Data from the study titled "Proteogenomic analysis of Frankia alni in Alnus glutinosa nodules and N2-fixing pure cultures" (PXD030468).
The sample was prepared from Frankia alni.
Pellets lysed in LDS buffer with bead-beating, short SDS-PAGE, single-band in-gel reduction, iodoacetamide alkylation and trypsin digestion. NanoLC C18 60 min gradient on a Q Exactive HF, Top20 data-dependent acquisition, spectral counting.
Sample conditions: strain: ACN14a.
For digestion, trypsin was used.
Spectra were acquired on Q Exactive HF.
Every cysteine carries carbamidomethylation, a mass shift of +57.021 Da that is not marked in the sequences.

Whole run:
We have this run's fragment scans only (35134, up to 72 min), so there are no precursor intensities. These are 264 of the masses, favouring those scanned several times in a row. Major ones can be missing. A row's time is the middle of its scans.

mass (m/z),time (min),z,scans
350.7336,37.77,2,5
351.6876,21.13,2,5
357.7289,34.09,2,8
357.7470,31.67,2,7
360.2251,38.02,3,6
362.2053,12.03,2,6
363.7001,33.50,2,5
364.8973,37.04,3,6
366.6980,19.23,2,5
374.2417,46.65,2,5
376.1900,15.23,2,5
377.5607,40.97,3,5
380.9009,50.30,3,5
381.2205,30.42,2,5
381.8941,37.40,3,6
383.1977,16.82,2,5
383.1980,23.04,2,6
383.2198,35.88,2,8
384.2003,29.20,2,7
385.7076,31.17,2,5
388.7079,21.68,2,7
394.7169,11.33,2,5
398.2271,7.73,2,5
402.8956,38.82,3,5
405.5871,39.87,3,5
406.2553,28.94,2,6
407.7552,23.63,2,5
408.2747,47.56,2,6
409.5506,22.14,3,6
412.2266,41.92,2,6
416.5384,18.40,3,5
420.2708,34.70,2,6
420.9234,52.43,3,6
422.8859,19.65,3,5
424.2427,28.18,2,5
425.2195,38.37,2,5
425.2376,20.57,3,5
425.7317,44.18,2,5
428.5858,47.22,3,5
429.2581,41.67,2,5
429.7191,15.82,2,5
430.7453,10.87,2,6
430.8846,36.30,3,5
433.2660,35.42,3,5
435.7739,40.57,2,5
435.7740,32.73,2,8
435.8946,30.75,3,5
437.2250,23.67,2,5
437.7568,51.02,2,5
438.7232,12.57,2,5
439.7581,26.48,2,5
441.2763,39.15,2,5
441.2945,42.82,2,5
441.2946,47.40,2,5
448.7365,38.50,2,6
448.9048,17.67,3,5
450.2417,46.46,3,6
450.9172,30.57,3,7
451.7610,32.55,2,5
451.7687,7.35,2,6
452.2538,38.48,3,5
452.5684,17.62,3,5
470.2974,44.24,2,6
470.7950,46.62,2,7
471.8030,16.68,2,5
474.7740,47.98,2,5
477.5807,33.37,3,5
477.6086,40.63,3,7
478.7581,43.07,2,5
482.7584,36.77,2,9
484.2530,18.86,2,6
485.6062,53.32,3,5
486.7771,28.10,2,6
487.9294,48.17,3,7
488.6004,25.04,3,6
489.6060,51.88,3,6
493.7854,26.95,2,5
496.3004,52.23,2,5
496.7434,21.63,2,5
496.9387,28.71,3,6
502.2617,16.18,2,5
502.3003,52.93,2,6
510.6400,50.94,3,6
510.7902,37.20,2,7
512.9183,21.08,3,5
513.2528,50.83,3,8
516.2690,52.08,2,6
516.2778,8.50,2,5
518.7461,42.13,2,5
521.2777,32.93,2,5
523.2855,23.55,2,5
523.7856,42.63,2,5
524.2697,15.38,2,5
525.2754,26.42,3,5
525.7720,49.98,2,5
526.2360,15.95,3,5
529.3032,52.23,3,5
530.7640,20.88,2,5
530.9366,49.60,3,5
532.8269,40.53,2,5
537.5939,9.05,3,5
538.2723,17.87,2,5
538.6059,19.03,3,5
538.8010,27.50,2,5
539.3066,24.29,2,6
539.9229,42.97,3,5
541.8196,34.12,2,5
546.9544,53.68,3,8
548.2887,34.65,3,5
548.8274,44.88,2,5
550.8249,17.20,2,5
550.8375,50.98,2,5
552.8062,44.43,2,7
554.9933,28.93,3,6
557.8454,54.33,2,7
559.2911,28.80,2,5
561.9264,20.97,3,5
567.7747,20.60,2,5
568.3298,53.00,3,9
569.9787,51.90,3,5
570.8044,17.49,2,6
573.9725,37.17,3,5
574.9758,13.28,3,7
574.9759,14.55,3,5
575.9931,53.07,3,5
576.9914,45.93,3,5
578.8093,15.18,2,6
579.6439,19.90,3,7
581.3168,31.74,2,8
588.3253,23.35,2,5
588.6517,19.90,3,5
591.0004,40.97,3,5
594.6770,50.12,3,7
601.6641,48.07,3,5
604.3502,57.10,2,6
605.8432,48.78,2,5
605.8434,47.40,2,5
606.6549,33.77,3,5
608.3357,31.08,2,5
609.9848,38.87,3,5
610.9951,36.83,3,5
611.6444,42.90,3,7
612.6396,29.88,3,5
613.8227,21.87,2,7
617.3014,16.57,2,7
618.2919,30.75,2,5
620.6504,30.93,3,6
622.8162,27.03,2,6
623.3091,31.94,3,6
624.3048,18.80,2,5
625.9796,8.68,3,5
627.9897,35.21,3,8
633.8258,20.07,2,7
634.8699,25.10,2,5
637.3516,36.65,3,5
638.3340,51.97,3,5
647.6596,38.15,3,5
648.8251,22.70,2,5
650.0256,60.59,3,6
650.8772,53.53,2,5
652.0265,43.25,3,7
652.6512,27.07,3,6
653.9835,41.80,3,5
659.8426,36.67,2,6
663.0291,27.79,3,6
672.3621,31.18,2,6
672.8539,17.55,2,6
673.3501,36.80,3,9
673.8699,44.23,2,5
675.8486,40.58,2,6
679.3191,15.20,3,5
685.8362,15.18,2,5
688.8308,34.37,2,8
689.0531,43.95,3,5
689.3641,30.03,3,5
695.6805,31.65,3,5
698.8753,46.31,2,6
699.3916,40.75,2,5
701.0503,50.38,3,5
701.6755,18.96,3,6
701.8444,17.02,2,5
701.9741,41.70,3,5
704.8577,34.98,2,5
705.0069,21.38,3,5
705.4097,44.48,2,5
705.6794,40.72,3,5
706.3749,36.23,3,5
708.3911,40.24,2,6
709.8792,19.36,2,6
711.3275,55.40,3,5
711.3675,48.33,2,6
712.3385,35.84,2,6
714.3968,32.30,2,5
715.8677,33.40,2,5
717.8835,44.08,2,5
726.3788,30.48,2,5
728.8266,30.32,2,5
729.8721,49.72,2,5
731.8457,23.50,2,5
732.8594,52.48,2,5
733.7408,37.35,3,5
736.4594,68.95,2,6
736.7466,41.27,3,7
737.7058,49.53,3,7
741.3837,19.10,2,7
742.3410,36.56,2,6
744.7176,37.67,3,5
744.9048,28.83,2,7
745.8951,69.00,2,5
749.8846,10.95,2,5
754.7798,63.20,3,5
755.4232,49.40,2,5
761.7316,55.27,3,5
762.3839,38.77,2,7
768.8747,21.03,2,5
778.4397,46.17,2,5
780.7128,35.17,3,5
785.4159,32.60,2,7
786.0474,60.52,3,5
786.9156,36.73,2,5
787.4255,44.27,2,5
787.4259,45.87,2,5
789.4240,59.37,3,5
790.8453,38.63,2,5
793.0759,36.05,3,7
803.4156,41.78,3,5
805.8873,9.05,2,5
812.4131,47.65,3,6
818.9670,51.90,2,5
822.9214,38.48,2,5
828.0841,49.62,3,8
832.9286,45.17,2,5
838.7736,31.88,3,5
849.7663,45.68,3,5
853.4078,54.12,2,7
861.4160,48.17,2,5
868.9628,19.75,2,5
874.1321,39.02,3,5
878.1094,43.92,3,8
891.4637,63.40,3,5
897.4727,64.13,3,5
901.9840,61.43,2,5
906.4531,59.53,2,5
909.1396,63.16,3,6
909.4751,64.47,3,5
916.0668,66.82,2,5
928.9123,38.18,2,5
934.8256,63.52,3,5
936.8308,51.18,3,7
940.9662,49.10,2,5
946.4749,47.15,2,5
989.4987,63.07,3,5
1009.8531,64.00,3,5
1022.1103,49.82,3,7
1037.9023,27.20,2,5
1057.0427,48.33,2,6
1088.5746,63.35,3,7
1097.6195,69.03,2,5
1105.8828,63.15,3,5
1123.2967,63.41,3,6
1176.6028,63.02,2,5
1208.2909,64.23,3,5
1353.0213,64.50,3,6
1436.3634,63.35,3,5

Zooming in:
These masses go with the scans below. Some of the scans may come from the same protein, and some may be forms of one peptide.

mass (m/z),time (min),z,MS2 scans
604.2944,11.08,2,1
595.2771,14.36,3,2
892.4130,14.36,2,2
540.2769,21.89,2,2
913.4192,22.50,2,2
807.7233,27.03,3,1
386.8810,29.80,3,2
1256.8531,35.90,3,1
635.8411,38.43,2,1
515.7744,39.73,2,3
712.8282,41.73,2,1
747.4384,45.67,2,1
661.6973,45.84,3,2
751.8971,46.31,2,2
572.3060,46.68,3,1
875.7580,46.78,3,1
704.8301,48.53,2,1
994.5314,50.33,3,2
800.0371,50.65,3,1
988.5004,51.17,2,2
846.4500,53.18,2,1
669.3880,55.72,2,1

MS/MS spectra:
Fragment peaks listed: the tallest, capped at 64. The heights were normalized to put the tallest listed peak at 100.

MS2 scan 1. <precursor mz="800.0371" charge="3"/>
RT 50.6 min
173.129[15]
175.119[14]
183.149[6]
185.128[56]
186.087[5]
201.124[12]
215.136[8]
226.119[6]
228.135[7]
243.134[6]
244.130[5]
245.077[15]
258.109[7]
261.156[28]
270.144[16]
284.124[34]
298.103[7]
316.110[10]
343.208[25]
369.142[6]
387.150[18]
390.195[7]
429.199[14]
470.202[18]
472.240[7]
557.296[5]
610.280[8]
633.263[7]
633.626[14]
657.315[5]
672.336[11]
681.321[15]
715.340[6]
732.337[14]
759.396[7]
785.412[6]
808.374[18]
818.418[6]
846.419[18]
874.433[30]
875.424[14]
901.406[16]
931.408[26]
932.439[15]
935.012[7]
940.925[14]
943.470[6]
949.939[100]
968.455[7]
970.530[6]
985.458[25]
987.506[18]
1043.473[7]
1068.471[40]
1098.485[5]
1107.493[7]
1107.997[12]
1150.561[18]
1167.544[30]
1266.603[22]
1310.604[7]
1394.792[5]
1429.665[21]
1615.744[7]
Peaks accounted for:
y2: 261.16
y3: 390.20
y5: 610.28
y6: 681.32
y8: 931.41
y9: 1068.47
y10: 1167.54
y11: 1266.60
y12: 1429.67
y12(2+): 715.34
y13: 1615.74
y13(2+): 808.37
y15(2+): 901.41
y16(2+): 949.94
y17(2+): 985.46
y19(2+): 1107.49
b2: 185.13
b4: 429.20
y2-NH3: 244.13
y16-H2O(2+): 940.93
y19-H2O(2+): 1098.49
internal-APG: 226.12
internal-IE: 243.13
internal-ED: 245.08
internal-DAP: 284.12
internal-EDA-H2O: 298.10
internal-EDA: 316.11
internal-PGEW: 470.20
internal-PGEWY: 633.26
internal-PGEWYV: 732.34
y19(2+) isotope: 1108.00
Likeliest peptide: AIEDAPGEWYVVHSYAGYENK, 99%

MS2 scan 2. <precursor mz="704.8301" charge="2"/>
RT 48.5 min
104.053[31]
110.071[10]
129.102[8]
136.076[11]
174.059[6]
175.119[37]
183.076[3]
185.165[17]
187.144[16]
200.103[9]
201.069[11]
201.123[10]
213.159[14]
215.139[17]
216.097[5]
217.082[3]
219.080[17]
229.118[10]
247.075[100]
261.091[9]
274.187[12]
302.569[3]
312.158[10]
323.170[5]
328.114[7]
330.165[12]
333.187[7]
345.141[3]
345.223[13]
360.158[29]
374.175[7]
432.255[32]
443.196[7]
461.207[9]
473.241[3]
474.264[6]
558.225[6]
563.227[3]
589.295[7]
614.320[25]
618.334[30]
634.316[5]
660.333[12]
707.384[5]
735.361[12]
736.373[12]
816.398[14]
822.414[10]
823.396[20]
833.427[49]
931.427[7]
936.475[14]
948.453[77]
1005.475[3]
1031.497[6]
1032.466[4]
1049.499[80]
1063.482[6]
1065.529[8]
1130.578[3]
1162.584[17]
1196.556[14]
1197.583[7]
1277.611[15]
Peaks accounted for:
y1: 175.12
y2: 274.19
y3: 345.22
y4: 432.26
y5: 618.33
y7: 833.43
y8: 948.45
y9: 1049.50
y10: 1162.58
y11: 1277.61
b2: 247.08
b3: 360.16
b4: 461.21
y7-NH3: 816.40
y8-NH3: 931.43
y9-H2O: 1031.50
y9-NH3: 1032.47
b4-H2O: 443.20
b5-H2O: 558.23
a2: 219.08
internal-LT-CO: 187.14
internal-DL-CO: 201.12
internal-LT: 215.14
internal-QS: 216.10
internal-TD: 217.08
internal-DL: 229.12
internal-DLT: 330.17
internal-TDQ: 345.14
Imm-M: 104.05
Likeliest peptide: MDLTDQSWSAVR, 99%

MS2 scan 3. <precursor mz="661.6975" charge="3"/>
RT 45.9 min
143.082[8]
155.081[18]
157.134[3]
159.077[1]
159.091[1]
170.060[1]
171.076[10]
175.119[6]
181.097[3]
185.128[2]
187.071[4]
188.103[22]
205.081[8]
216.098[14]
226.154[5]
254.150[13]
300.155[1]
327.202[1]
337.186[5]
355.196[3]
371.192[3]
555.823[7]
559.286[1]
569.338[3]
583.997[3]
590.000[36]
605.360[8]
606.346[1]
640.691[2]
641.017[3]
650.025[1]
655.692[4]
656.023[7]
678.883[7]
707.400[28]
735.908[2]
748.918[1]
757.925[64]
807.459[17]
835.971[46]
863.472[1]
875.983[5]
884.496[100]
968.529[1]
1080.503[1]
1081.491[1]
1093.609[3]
Peaks accounted for:
y1: 175.12
y5: 569.34
y10(2+): 555.82
y11(2+): 605.36
y13(2+): 707.40
y14(2+): 757.93
y15(2+): 807.46
y16(2+): 835.97
y17(2+): 884.50
y17(3+): 590.00
b2: 216.10
y10-NH3: 1093.61
y14-H2O(2+): 748.92
y17-NH3(2+): 875.98
a2: 188.10
parent-H2O(3+): 655.69
parent-NH3(3+): 656.02
internal-PG: 155.08
internal-TG: 159.08
internal-PGV: 254.15
internal-TPGV: 355.20
internal-PGVTGF: 559.29
Likeliest peptide: NTPGVTGFVGLTNRPSPLR, 99%

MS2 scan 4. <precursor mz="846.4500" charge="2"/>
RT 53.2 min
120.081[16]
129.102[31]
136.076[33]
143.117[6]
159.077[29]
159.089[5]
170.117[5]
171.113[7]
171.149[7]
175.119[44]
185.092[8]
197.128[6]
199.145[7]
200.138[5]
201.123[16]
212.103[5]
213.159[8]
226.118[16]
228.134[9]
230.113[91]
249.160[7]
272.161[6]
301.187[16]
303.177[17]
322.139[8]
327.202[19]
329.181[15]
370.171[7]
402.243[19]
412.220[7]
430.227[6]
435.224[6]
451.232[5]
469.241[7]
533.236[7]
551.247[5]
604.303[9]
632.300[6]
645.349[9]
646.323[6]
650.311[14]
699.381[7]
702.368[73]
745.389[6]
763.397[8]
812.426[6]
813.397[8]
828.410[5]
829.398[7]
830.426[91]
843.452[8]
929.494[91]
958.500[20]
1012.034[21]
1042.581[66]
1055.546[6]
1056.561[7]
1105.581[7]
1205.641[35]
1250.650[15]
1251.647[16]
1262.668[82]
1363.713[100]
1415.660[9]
Peaks accounted for:
y1: 175.12
y3: 402.24
y5: 645.35
y6: 702.37
y7: 830.43
y8: 929.49
y9: 1042.58
y10: 1205.64
y11: 1262.67
y12: 1363.71
b2: 159.08
b3: 230.11
b4: 329.18
b5: 430.23
b7: 650.31
b8: 763.40
y7-NH3: 813.40
b3-H2O: 212.10
b5-H2O: 412.22
b6-H2O: 469.24
b7-H2O: 632.30
b8-H2O: 745.39
a4: 301.19
internal-AV-CO: 143.12
internal-AV: 171.11
internal-VQ-CO: 200.14
internal-VT: 201.12
internal-LV: 213.16
internal-VQ: 228.13
internal-AVT: 272.16
internal-TGY: 322.14
internal-TGYL: 435.22
Imm-Y: 136.08
Imm-W: 159.09
Likeliest peptide: SAAVTGYLVQGGWQVR, 98%

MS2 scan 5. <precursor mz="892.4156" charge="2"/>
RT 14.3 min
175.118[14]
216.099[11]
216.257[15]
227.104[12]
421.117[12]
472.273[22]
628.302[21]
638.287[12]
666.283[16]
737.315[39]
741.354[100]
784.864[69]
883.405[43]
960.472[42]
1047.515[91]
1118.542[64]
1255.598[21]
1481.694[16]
Peaks accounted for:
y1: 175.12
y9: 960.47
y10: 1047.52
y11: 1118.54
y12: 1255.60
y12(2+): 628.30
y14: 1481.69
y14(2+): 741.35
y15(2+): 784.86
b2: 216.10
b6: 666.28
b7: 737.32
a6: 638.29
parent-H2O(2+): 883.41
internal-PE: 227.10
Likeliest peptide: SQSPEHASSEQGEALAR, 90%

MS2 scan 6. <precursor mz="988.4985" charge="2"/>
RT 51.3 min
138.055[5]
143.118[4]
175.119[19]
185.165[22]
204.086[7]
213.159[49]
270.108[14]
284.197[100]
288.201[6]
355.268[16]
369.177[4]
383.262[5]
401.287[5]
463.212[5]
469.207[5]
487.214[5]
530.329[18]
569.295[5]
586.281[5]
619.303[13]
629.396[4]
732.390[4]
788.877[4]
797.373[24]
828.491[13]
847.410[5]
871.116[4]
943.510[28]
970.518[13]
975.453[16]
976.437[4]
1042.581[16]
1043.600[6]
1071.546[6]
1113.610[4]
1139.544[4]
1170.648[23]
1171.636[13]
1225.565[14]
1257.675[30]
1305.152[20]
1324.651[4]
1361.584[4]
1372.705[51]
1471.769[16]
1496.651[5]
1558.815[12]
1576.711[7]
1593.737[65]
Peaks accounted for:
y1: 175.12
y2: 288.20
y3: 401.29
y4: 530.33
y5: 629.40
y7: 828.49
y8: 943.51
y9: 1042.58
y10: 1113.61
y11: 1170.65
y12: 1257.68
y13: 1372.71
y14: 1471.77
y15: 1558.82
b6-H2O: 487.21
b7-H2O: 586.28
Likeliest peptide: ATTGSSVDSGAVDQAVEIIR, 99%

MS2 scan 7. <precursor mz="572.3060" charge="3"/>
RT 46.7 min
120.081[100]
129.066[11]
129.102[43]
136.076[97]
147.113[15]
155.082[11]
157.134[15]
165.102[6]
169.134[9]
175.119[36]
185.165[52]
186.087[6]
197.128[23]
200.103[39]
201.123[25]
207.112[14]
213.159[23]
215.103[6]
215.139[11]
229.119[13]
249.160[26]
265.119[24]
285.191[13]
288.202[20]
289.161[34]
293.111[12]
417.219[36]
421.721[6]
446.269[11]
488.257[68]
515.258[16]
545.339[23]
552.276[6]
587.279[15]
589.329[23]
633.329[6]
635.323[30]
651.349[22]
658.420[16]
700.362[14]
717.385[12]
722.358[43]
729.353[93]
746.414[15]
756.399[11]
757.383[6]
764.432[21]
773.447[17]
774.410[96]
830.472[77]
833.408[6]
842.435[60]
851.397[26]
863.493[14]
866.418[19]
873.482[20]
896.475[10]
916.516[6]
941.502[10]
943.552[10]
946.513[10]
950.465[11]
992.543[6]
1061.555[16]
Peaks accounted for:
y1: 175.12
y2: 288.20
y5: 589.33
y6: 717.39
y7: 774.41
y8: 873.48
b5: 515.26
b7: 729.35
b8: 842.44
b8(2+): 421.72
b9: 941.50
y6-NH3: 700.36
y7-H2O: 756.40
y7-NH3: 757.38
Likeliest peptide: GRSDVVDLVGQTAELR, 99%

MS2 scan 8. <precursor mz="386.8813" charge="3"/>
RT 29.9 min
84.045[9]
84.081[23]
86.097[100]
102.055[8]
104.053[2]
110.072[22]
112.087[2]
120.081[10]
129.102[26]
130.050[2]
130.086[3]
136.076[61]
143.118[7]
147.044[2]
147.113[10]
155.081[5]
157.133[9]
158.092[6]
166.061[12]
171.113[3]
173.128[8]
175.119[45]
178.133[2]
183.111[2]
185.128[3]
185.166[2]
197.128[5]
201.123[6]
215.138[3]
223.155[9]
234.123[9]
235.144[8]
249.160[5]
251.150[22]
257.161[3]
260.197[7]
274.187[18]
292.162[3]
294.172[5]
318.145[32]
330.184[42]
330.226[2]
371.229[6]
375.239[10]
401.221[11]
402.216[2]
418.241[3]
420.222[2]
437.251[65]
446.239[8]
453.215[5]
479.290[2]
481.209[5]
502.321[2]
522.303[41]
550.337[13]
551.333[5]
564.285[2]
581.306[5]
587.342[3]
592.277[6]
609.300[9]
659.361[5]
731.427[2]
Peaks accounted for:
y1: 175.12
y2: 274.19
y3: 437.25
y4: 550.34
b2: 292.16
b4: 446.24
b5: 609.30
y1-NH3: 158.09
y2-NH3: 257.16
y3-NH3: 420.22
b5-NH3: 592.28
a5: 581.31
internal-PG: 155.08
internal-YPG: 318.15
internal-YPGY: 481.21
Imm-K-NH3: 84.08
Imm-L/I: 86.10
Imm-R-NH3: 112.09
Imm-Y: 136.08
Likeliest peptide: KYPGYIYVR, 99%

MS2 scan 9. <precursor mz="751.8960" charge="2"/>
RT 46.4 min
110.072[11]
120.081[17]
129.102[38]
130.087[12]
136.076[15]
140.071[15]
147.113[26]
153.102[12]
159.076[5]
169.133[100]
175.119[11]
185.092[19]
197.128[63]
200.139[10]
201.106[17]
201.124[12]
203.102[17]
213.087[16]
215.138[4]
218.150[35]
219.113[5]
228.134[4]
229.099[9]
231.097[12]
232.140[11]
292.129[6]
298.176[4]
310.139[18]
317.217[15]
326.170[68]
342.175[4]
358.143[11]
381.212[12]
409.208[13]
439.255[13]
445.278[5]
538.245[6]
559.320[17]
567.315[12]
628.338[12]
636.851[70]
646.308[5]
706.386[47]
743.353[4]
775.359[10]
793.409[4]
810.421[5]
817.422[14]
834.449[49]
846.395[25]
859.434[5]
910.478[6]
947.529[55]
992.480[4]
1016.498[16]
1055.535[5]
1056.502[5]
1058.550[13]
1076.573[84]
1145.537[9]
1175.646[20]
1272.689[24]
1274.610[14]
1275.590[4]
Peaks accounted for:
y1: 147.11
y2: 218.15
y3: 317.22
y4: 445.28
y5: 559.32
y6: 706.39
y7: 834.45
y8: 947.53
y9: 1076.57
y10: 1175.65
y11: 1272.69
y11(2+): 636.85
b2: 231.10
y1-H2O: 129.10
y1-NH3: 130.09
y2-H2O: 200.14
y2-NH3: 201.12
y7-NH3: 817.42
y9-H2O: 1058.55
y11-NH3(2+): 628.34
b2-H2O: 213.09
b3-H2O: 310.14
b4-H2O: 409.21
b5-H2O: 538.25
a2: 203.10
internal-PV-CO: 169.13
internal-PV: 197.13
internal-QV: 228.13
internal-TPV: 298.18
internal-PVE: 326.17
internal-NQV: 342.18
internal-PVEL: 439.26
internal-PVELQ: 567.32
Imm-F: 120.08
Likeliest peptide: ETPVELQFNQVAK, 99%

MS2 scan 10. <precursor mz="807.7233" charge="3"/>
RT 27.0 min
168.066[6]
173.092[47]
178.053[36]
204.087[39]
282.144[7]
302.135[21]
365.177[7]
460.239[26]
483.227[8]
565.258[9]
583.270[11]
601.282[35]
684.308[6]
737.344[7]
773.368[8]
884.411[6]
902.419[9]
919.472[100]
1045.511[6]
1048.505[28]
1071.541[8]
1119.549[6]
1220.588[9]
Peaks accounted for:
y9: 919.47
y9(2+): 460.24
y10: 1048.51
y11: 1119.55
y12: 1220.59
b2: 173.09
b3: 302.14
b6: 601.28
b8: 773.37
b9: 902.42
b6-H2O: 583.27
Likeliest peptide: TAEPTTTAEPTTTAEPTTTAEATK, 90%

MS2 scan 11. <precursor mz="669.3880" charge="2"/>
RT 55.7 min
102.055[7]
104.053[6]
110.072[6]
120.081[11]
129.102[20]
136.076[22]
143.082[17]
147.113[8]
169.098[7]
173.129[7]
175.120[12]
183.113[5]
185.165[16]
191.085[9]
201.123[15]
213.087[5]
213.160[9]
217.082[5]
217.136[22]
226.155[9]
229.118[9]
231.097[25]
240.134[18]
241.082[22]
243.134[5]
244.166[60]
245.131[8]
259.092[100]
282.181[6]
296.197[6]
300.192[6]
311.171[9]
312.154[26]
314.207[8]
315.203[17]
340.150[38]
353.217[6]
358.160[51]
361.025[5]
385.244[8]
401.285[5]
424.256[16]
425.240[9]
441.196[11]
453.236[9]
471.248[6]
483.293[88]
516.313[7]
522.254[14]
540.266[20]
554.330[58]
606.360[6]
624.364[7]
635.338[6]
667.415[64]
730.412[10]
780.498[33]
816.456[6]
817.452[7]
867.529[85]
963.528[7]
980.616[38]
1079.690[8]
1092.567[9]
Peaks accounted for:
y1: 147.11
y2: 244.17
y3: 315.20
y5: 483.29
y6: 554.33
y7: 667.42
y8: 780.50
y9: 867.53
y10: 980.62
y11: 1079.69
b2: 259.09
b3: 358.16
b4: 471.25
y1-H2O: 129.10
y2-H2O: 226.16
b2-H2O: 241.08
b3-H2O: 340.15
b4-H2O: 453.24
b5-H2O: 540.27
a1: 102.06
a2: 231.10
internal-AA: 143.08
internal-AP: 169.10
internal-LS-CO: 173.13
internal-LS-H2O: 183.11
internal-VL-CO: 185.17
internal-LS: 201.12
internal-VL: 213.16
internal-EV: 229.12
internal-APA: 240.13
internal-LAP: 282.18
internal-LSI-H2O: 296.20
internal-VLS: 300.19
internal-APAA: 311.17
internal-LSI: 314.21
internal-LAPA: 353.22
internal-SILA: 385.24
Likeliest peptide: EEVLSILAPAAPK, 99%

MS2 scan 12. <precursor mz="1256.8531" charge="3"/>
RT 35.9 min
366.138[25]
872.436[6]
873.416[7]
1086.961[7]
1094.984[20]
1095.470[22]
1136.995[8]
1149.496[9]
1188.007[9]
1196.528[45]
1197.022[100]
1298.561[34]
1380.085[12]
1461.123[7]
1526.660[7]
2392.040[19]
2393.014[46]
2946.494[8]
Peaks accounted for: none made
Likeliest peptide: unknown

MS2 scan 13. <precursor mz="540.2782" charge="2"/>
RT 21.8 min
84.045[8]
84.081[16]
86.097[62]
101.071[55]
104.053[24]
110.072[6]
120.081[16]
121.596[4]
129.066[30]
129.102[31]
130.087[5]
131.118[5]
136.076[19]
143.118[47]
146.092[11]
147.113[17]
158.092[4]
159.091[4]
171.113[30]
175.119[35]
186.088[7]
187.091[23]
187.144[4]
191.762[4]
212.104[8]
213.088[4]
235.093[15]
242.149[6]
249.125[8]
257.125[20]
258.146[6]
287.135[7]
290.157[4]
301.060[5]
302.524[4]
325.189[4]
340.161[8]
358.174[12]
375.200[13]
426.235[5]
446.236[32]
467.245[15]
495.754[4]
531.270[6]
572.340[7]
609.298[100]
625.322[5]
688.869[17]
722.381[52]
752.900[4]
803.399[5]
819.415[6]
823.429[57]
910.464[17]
Peaks accounted for:
y1: 175.12
y3: 375.20
y4: 446.24
y5: 609.30
y6: 722.38
y7: 823.43
b2: 129.07
b3: 257.13
b4: 358.17
y1-NH3: 158.09
y2-NH3: 287.14
y8-H2O(2+): 467.25
y9-H2O(2+): 495.75
b4-H2O: 340.16
a2: 101.07
parent-H2O(2+): 531.27
internal-GQ: 186.09
Imm-E-H2O: 84.05
Imm-L/I: 86.10
Imm-Y: 136.08
Likeliest peptide: AGQTLYAAER, 99%

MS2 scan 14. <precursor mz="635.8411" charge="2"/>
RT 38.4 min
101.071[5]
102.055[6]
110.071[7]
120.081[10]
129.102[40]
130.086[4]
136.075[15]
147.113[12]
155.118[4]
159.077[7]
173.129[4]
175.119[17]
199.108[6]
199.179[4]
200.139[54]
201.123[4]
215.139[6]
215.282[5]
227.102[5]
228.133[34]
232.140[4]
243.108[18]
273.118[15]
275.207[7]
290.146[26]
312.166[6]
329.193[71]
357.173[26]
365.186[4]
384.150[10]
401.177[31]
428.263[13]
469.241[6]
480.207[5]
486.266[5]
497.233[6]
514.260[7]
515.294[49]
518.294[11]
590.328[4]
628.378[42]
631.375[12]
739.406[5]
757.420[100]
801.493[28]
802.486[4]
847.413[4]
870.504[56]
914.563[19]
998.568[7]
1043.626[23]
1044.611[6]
Peaks accounted for:
y1: 175.12
y2: 232.14
y3: 329.19
y4: 428.26
y5: 515.29
y6: 628.38
y7: 757.42
y8: 870.50
y9: 998.57
b2: 159.08
b3: 273.12
b4: 401.18
b5: 514.26
y3-NH3: 312.17
y7-H2O: 739.41
b4-NH3: 384.15
b5-NH3: 497.23
a5: 486.27
internal-IS-CO: 173.13
internal-IS: 201.12
internal-NQ: 243.11
Imm-Q: 101.07
Imm-E: 102.06
Likeliest peptide: TGNQIEISVPGR, 99%

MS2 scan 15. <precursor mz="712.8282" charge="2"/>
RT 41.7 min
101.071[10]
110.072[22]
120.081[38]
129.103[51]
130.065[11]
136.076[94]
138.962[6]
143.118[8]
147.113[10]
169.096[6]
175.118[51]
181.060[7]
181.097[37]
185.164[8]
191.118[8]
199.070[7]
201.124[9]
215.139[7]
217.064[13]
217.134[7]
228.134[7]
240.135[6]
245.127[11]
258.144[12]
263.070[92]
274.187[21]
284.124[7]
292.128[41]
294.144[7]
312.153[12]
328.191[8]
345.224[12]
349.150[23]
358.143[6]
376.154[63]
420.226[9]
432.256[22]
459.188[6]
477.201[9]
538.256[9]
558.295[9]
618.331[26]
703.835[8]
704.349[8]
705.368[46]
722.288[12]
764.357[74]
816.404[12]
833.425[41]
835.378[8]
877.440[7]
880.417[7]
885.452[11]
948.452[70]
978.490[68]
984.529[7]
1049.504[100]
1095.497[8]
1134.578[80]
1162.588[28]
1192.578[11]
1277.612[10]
Relative to scan 2, this peptide measures about 16.00 Da heavier. The peaks in common include scan 2's y3, y4, y5, y7, y8, y9, y10 and y11. Moved by the same mass: that scan's b2 to 263.07, b3 to 376.15, b4 to 477.20.
Peaks accounted for:
y1: 175.12
y2: 274.19
y3: 345.22
y4: 432.26
y5: 618.33
y6: 705.37
y7: 833.43
y8: 948.45
y9: 1049.50
y10: 1162.59
y11: 1277.61
b2: 263.07
b3: 376.15
b4: 477.20
y7-NH3: 816.40
b2-CH4SO: 199.07
b3-CH4SO: 312.15
b3-H2O: 358.14
b4-H2O: 459.19
internal-LT: 215.14
internal-SAV-H2O: 240.14
internal-SAV: 258.14
Imm-Q: 101.07
Likeliest peptide: M[Oxidation]DLTDQSWSAVR, 99%

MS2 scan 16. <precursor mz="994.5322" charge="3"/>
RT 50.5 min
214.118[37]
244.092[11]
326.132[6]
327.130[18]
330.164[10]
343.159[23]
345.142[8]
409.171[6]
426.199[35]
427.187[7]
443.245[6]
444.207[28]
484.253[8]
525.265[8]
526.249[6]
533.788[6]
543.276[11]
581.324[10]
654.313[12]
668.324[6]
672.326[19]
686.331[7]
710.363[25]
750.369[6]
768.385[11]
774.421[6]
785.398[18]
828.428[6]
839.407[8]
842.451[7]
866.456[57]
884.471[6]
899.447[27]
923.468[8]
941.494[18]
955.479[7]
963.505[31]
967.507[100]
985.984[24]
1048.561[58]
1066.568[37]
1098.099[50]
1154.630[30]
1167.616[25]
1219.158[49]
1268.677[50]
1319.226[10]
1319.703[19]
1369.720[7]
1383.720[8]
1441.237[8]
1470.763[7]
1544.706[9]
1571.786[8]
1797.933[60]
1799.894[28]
Peaks accounted for: none made
Likeliest peptide: unknown
Some peaks fit a peptide that may have been co-isolated: VNETVEIVGIKPETTTTTVTGVEMFRK (3+), giving b2 214.12, b3 343.16, b4 444.21, b5 543.28, y4 581.32, y5 710.36, b7 785.40, y7 866.46, b8 884.47, b9 941.49, y8 967.51, y9 1066.57, y10 1167.62, y12 1369.72, y13 1470.76

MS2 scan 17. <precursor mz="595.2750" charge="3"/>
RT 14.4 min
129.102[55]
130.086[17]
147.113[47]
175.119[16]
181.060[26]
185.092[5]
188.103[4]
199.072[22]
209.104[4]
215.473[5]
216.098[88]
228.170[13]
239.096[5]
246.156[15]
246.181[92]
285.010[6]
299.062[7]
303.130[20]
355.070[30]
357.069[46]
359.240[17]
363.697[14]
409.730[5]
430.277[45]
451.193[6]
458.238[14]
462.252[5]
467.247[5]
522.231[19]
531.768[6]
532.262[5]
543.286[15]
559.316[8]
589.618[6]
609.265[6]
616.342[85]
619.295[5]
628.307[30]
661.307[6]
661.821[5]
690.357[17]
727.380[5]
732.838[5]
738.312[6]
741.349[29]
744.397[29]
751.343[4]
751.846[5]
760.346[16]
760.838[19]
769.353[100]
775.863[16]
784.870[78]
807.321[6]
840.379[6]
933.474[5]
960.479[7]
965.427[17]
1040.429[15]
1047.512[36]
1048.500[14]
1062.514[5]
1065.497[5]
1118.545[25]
The same neutral mass as scan 5, at another charge and at about the same time. Shared peaks include scan 5's b2, y1, y9, y10, y11, y12(2+), y14(2+) and y15(2+).
Peaks accounted for:
y1: 175.12
y2: 246.16
y3: 359.24
y4: 430.28
y5: 559.32
y6: 616.34
y7: 744.40
y9: 960.48
y10: 1047.51
y11: 1118.55
y12(2+): 628.31
y14(2+): 741.35
y15(2+): 784.87
b2: 216.10
b3: 303.13
b10: 1040.43
y7-NH3: 727.38
y7-H2O(2+): 363.70
y12-H2O(2+): 619.30
y14-NH3(2+): 732.84
y15-H2O(2+): 775.86
y16-NH3(2+): 840.38
b2-NH3: 199.07
b8-NH3: 807.32
b15-H2O(2+): 760.84
a2: 188.10
internal-SP: 185.09
internal-HA: 209.10
internal-SPEH: 451.19
internal-PEHAS: 522.23
internal-PEHASS: 609.27
Likeliest peptide: SQSPEHASSEQGEALAR, 90%

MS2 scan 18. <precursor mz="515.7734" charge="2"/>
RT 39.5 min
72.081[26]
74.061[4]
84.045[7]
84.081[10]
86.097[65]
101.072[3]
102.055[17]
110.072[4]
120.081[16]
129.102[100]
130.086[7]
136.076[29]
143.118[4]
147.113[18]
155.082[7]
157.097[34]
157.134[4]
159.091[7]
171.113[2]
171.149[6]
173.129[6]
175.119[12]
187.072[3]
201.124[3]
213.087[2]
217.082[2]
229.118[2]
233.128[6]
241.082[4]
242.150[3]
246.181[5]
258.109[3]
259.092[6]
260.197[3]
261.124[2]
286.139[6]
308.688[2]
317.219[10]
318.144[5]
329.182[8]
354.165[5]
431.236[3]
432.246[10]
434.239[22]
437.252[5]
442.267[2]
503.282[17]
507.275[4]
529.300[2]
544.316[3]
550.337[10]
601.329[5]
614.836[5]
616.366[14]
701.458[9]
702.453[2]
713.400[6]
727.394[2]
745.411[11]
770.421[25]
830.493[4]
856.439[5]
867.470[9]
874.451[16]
Against scan 8, the neutral mass is about 128.09 Da lighter. Shared peaks include scan 8's y1, y3 and y4. Moved by the same mass: scan 8's b4 to 318.14 (b3 here).
Peaks accounted for:
y1: 175.12
y3: 437.25
y4: 550.34
y5: 713.40
y6: 770.42
y7: 867.47
y7(2+): 434.24
b2: 261.12
b3: 318.14
b7: 856.44
a2: 233.13
Imm-V: 72.08
Imm-L/I: 86.10
Imm-Y: 136.08
Likeliest peptide: YPGYIYVR, 98%

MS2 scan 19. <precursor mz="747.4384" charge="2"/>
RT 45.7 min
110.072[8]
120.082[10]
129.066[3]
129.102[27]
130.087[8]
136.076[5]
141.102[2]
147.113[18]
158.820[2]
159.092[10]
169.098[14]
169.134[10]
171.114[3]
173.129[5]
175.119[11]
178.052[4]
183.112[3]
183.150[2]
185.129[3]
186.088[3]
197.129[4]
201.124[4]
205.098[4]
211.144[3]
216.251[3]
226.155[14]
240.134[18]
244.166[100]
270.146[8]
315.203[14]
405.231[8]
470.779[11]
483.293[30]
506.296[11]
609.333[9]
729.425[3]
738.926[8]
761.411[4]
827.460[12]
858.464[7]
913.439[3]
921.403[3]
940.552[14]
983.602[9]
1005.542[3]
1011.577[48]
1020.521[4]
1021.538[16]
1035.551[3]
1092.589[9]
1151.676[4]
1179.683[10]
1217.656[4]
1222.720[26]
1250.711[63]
Relative to scan 11, the neutral mass is about 156.10 Da heavier. Recurring here: scan 11's y1, y2, y3 and y5.
Peaks accounted for:
y1: 147.11
y2: 244.17
y3: 315.20
y5: 483.29
b7: 827.46
b8: 940.55
b8(2+): 470.78
b9: 1011.58
b9(2+): 506.30
b11: 1179.68
b12: 1250.71
y1-H2O: 129.10
y1-NH3: 130.09
y2-H2O: 226.16
b5-H2O: 609.33
b7-H2O(2+): 405.23
a11: 1151.68
a12: 1222.72
parent-NH3(2+): 738.93
internal-AP-CO: 141.10
internal-AP: 169.10
internal-LS-CO: 173.13
internal-LS-H2O: 183.11
internal-LA: 185.13
internal-LS: 201.12
internal-APA: 240.13
Likeliest peptide: REEVLSILAPAAPK, 90%

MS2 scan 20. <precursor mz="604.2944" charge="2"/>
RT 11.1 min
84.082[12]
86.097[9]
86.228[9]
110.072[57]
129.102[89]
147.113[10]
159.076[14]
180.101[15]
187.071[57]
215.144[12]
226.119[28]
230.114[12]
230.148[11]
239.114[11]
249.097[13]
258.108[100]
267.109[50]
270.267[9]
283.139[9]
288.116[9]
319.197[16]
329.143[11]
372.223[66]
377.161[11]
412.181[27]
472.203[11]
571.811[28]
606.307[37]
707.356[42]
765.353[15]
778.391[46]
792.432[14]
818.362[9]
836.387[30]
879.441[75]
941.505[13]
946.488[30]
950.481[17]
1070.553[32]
Peaks accounted for:
y3: 319.20
y6: 606.31
y7: 707.36
y8: 778.39
y9: 879.44
y10: 950.48
b2: 187.07
b3: 258.11
b4: 329.14
b5-H2O: 412.18
a2: 159.08
a3: 230.11
internal-TK: 230.15
internal-GTE: 288.12
Imm-K-NH3: 84.08
Likeliest peptide: ADAATATGTETKA, 99%

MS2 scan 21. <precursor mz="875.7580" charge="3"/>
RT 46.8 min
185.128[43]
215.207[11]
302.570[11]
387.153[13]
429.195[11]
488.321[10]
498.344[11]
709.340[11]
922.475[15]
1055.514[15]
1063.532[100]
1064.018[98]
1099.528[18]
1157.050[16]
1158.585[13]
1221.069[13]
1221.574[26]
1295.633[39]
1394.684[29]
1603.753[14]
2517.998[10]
Compared with scan 1, this peptide measures about 227.16 Da heavier. The peaks in common include scan 1's b2 and b4. Moved by the same mass, divided by the ion's charge: that scan's y2 to 488.32 (y4 here), y8 to 1158.59 (y10 here), y9 to 1295.63 (y11 here), y10 to 1394.68 (y12 here), y16(2+) to 1063.53 (y18(2+) here).
Peaks accounted for:
y4: 488.32
y10: 1158.59
y11: 1295.63
y12: 1394.68
y18(2+): 1063.53
y21(2+): 1221.07
b2: 185.13
b4: 429.20
y21(2+) isotope: 1221.57
Likeliest peptide: AIEDAPGEWYVVHSYAGYENKVK, 90%

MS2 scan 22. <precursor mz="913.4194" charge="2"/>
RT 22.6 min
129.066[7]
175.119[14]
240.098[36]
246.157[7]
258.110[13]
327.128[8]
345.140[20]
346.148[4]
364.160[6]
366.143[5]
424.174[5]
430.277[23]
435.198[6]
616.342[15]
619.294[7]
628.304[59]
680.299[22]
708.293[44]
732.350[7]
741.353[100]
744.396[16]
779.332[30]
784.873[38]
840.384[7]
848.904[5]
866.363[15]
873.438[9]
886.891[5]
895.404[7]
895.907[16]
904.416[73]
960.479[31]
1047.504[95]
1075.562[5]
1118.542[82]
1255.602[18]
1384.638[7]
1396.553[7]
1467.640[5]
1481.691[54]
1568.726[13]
Against scan 5, the neutral mass is about 42.01 Da heavier. Recurring here: scan 5's y9, y10, y11, y12, y12(2+), y14, y14(2+) and y15(2+). Shifted by that mass: scan 5's b2 to 258.11, b6 to 708.29, b7 to 779.33.
Peaks accounted for:
y1: 175.12
y2: 246.16
y4: 430.28
y6: 616.34
y7: 744.40
y8: 873.44
y9: 960.48
y10: 1047.50
y11: 1118.54
y12: 1255.60
y12(2+): 628.30
y13: 1384.64
y14: 1481.69
y14(2+): 741.35
y15: 1568.73
y15(2+): 784.87
y16(2+): 848.90
b2: 258.11
b3: 345.14
b6: 708.29
b7: 779.33
b8: 866.36
b13: 1396.55
y12-H2O(2+): 619.29
y14-H2O(2+): 732.35
y16-NH3(2+): 840.38
b2-H2O: 240.10
b3-H2O: 327.13
a6: 680.30
parent-H2O(2+): 904.42
internal-PEH-H2O: 346.15
internal-PEH: 364.16
internal-PEHA: 435.20
Likeliest peptide: [Acetyl]-SQSPEHASSEQGEALAR, 99%

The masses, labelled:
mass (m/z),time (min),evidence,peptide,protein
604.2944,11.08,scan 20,ADAATATGTETKA,FAS1-like dehydratase domain-containing protein (Q0RKE2)
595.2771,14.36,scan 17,SQSPEHASSEQGEALAR,nusG
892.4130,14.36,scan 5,SQSPEHASSEQGEALAR,nusG
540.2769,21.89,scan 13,AGQTLYAAER,FAS1-like dehydratase domain-containing protein (Q0RKE2)
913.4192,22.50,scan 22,[Acetyl]-SQSPEHASSEQGEALAR,nusG
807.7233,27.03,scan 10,TAEPTTTAEPTTTAEPTTTAEATK,FAS1-like dehydratase domain-containing protein (Q0RKE2)
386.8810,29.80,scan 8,KYPGYIYVR,nusG
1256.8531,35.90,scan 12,unknown,-
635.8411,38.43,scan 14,TGNQIEISVPGR,secD
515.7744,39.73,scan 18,YPGYIYVR,nusG
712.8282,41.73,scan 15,M[Oxidation]DLTDQSWSAVR,nusG
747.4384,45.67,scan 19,REEVLSILAPAAPK,nusG
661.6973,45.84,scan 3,NTPGVTGFVGLTNRPSPLR,nusG
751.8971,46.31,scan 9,ETPVELQFNQVAK,nusG
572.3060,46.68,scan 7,GRSDVVDLVGQTAELR,secD
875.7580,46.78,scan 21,AIEDAPGEWYVVHSYAGYENKVK,nusG
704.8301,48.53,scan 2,MDLTDQSWSAVR,nusG
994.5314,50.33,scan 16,unknown,-
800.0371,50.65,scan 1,AIEDAPGEWYVVHSYAGYENK,nusG
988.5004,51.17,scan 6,ATTGSSVDSGAVDQAVEIIR,secD
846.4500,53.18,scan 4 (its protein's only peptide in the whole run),SAAVTGYLVQGGWQVR,Metallo-beta-lactamase rhodanese-like domain protein (Q0RB28) (rests on one peptide)
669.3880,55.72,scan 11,EEVLSILAPAAPK,nusG

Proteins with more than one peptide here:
- Scans 1, 2, 3, 5, 8, 9, 11, 15, 17, 18, 19, 21 and 22: 10 peptides of Transcription termination/antitermination protein NusG (nusG, Q0RRT7). These scans cover residues 2-18, 110-132, 173-226 and 278-290 of its 291 residues.
- Scans 6, 7 and 14: 3 peptides of Protein translocase subunit SecD (secD, Q0RNU3). These scans cover residues 58-77 and 93-120 of its 657 residues.
- Scans 10, 13 and 20: 3 peptides of FAS1-like dehydratase domain-containing protein (FRAAL3372, Q0RKE2). These scans cover residues 85-94, 142-165 and 171-183 of its 183 residues.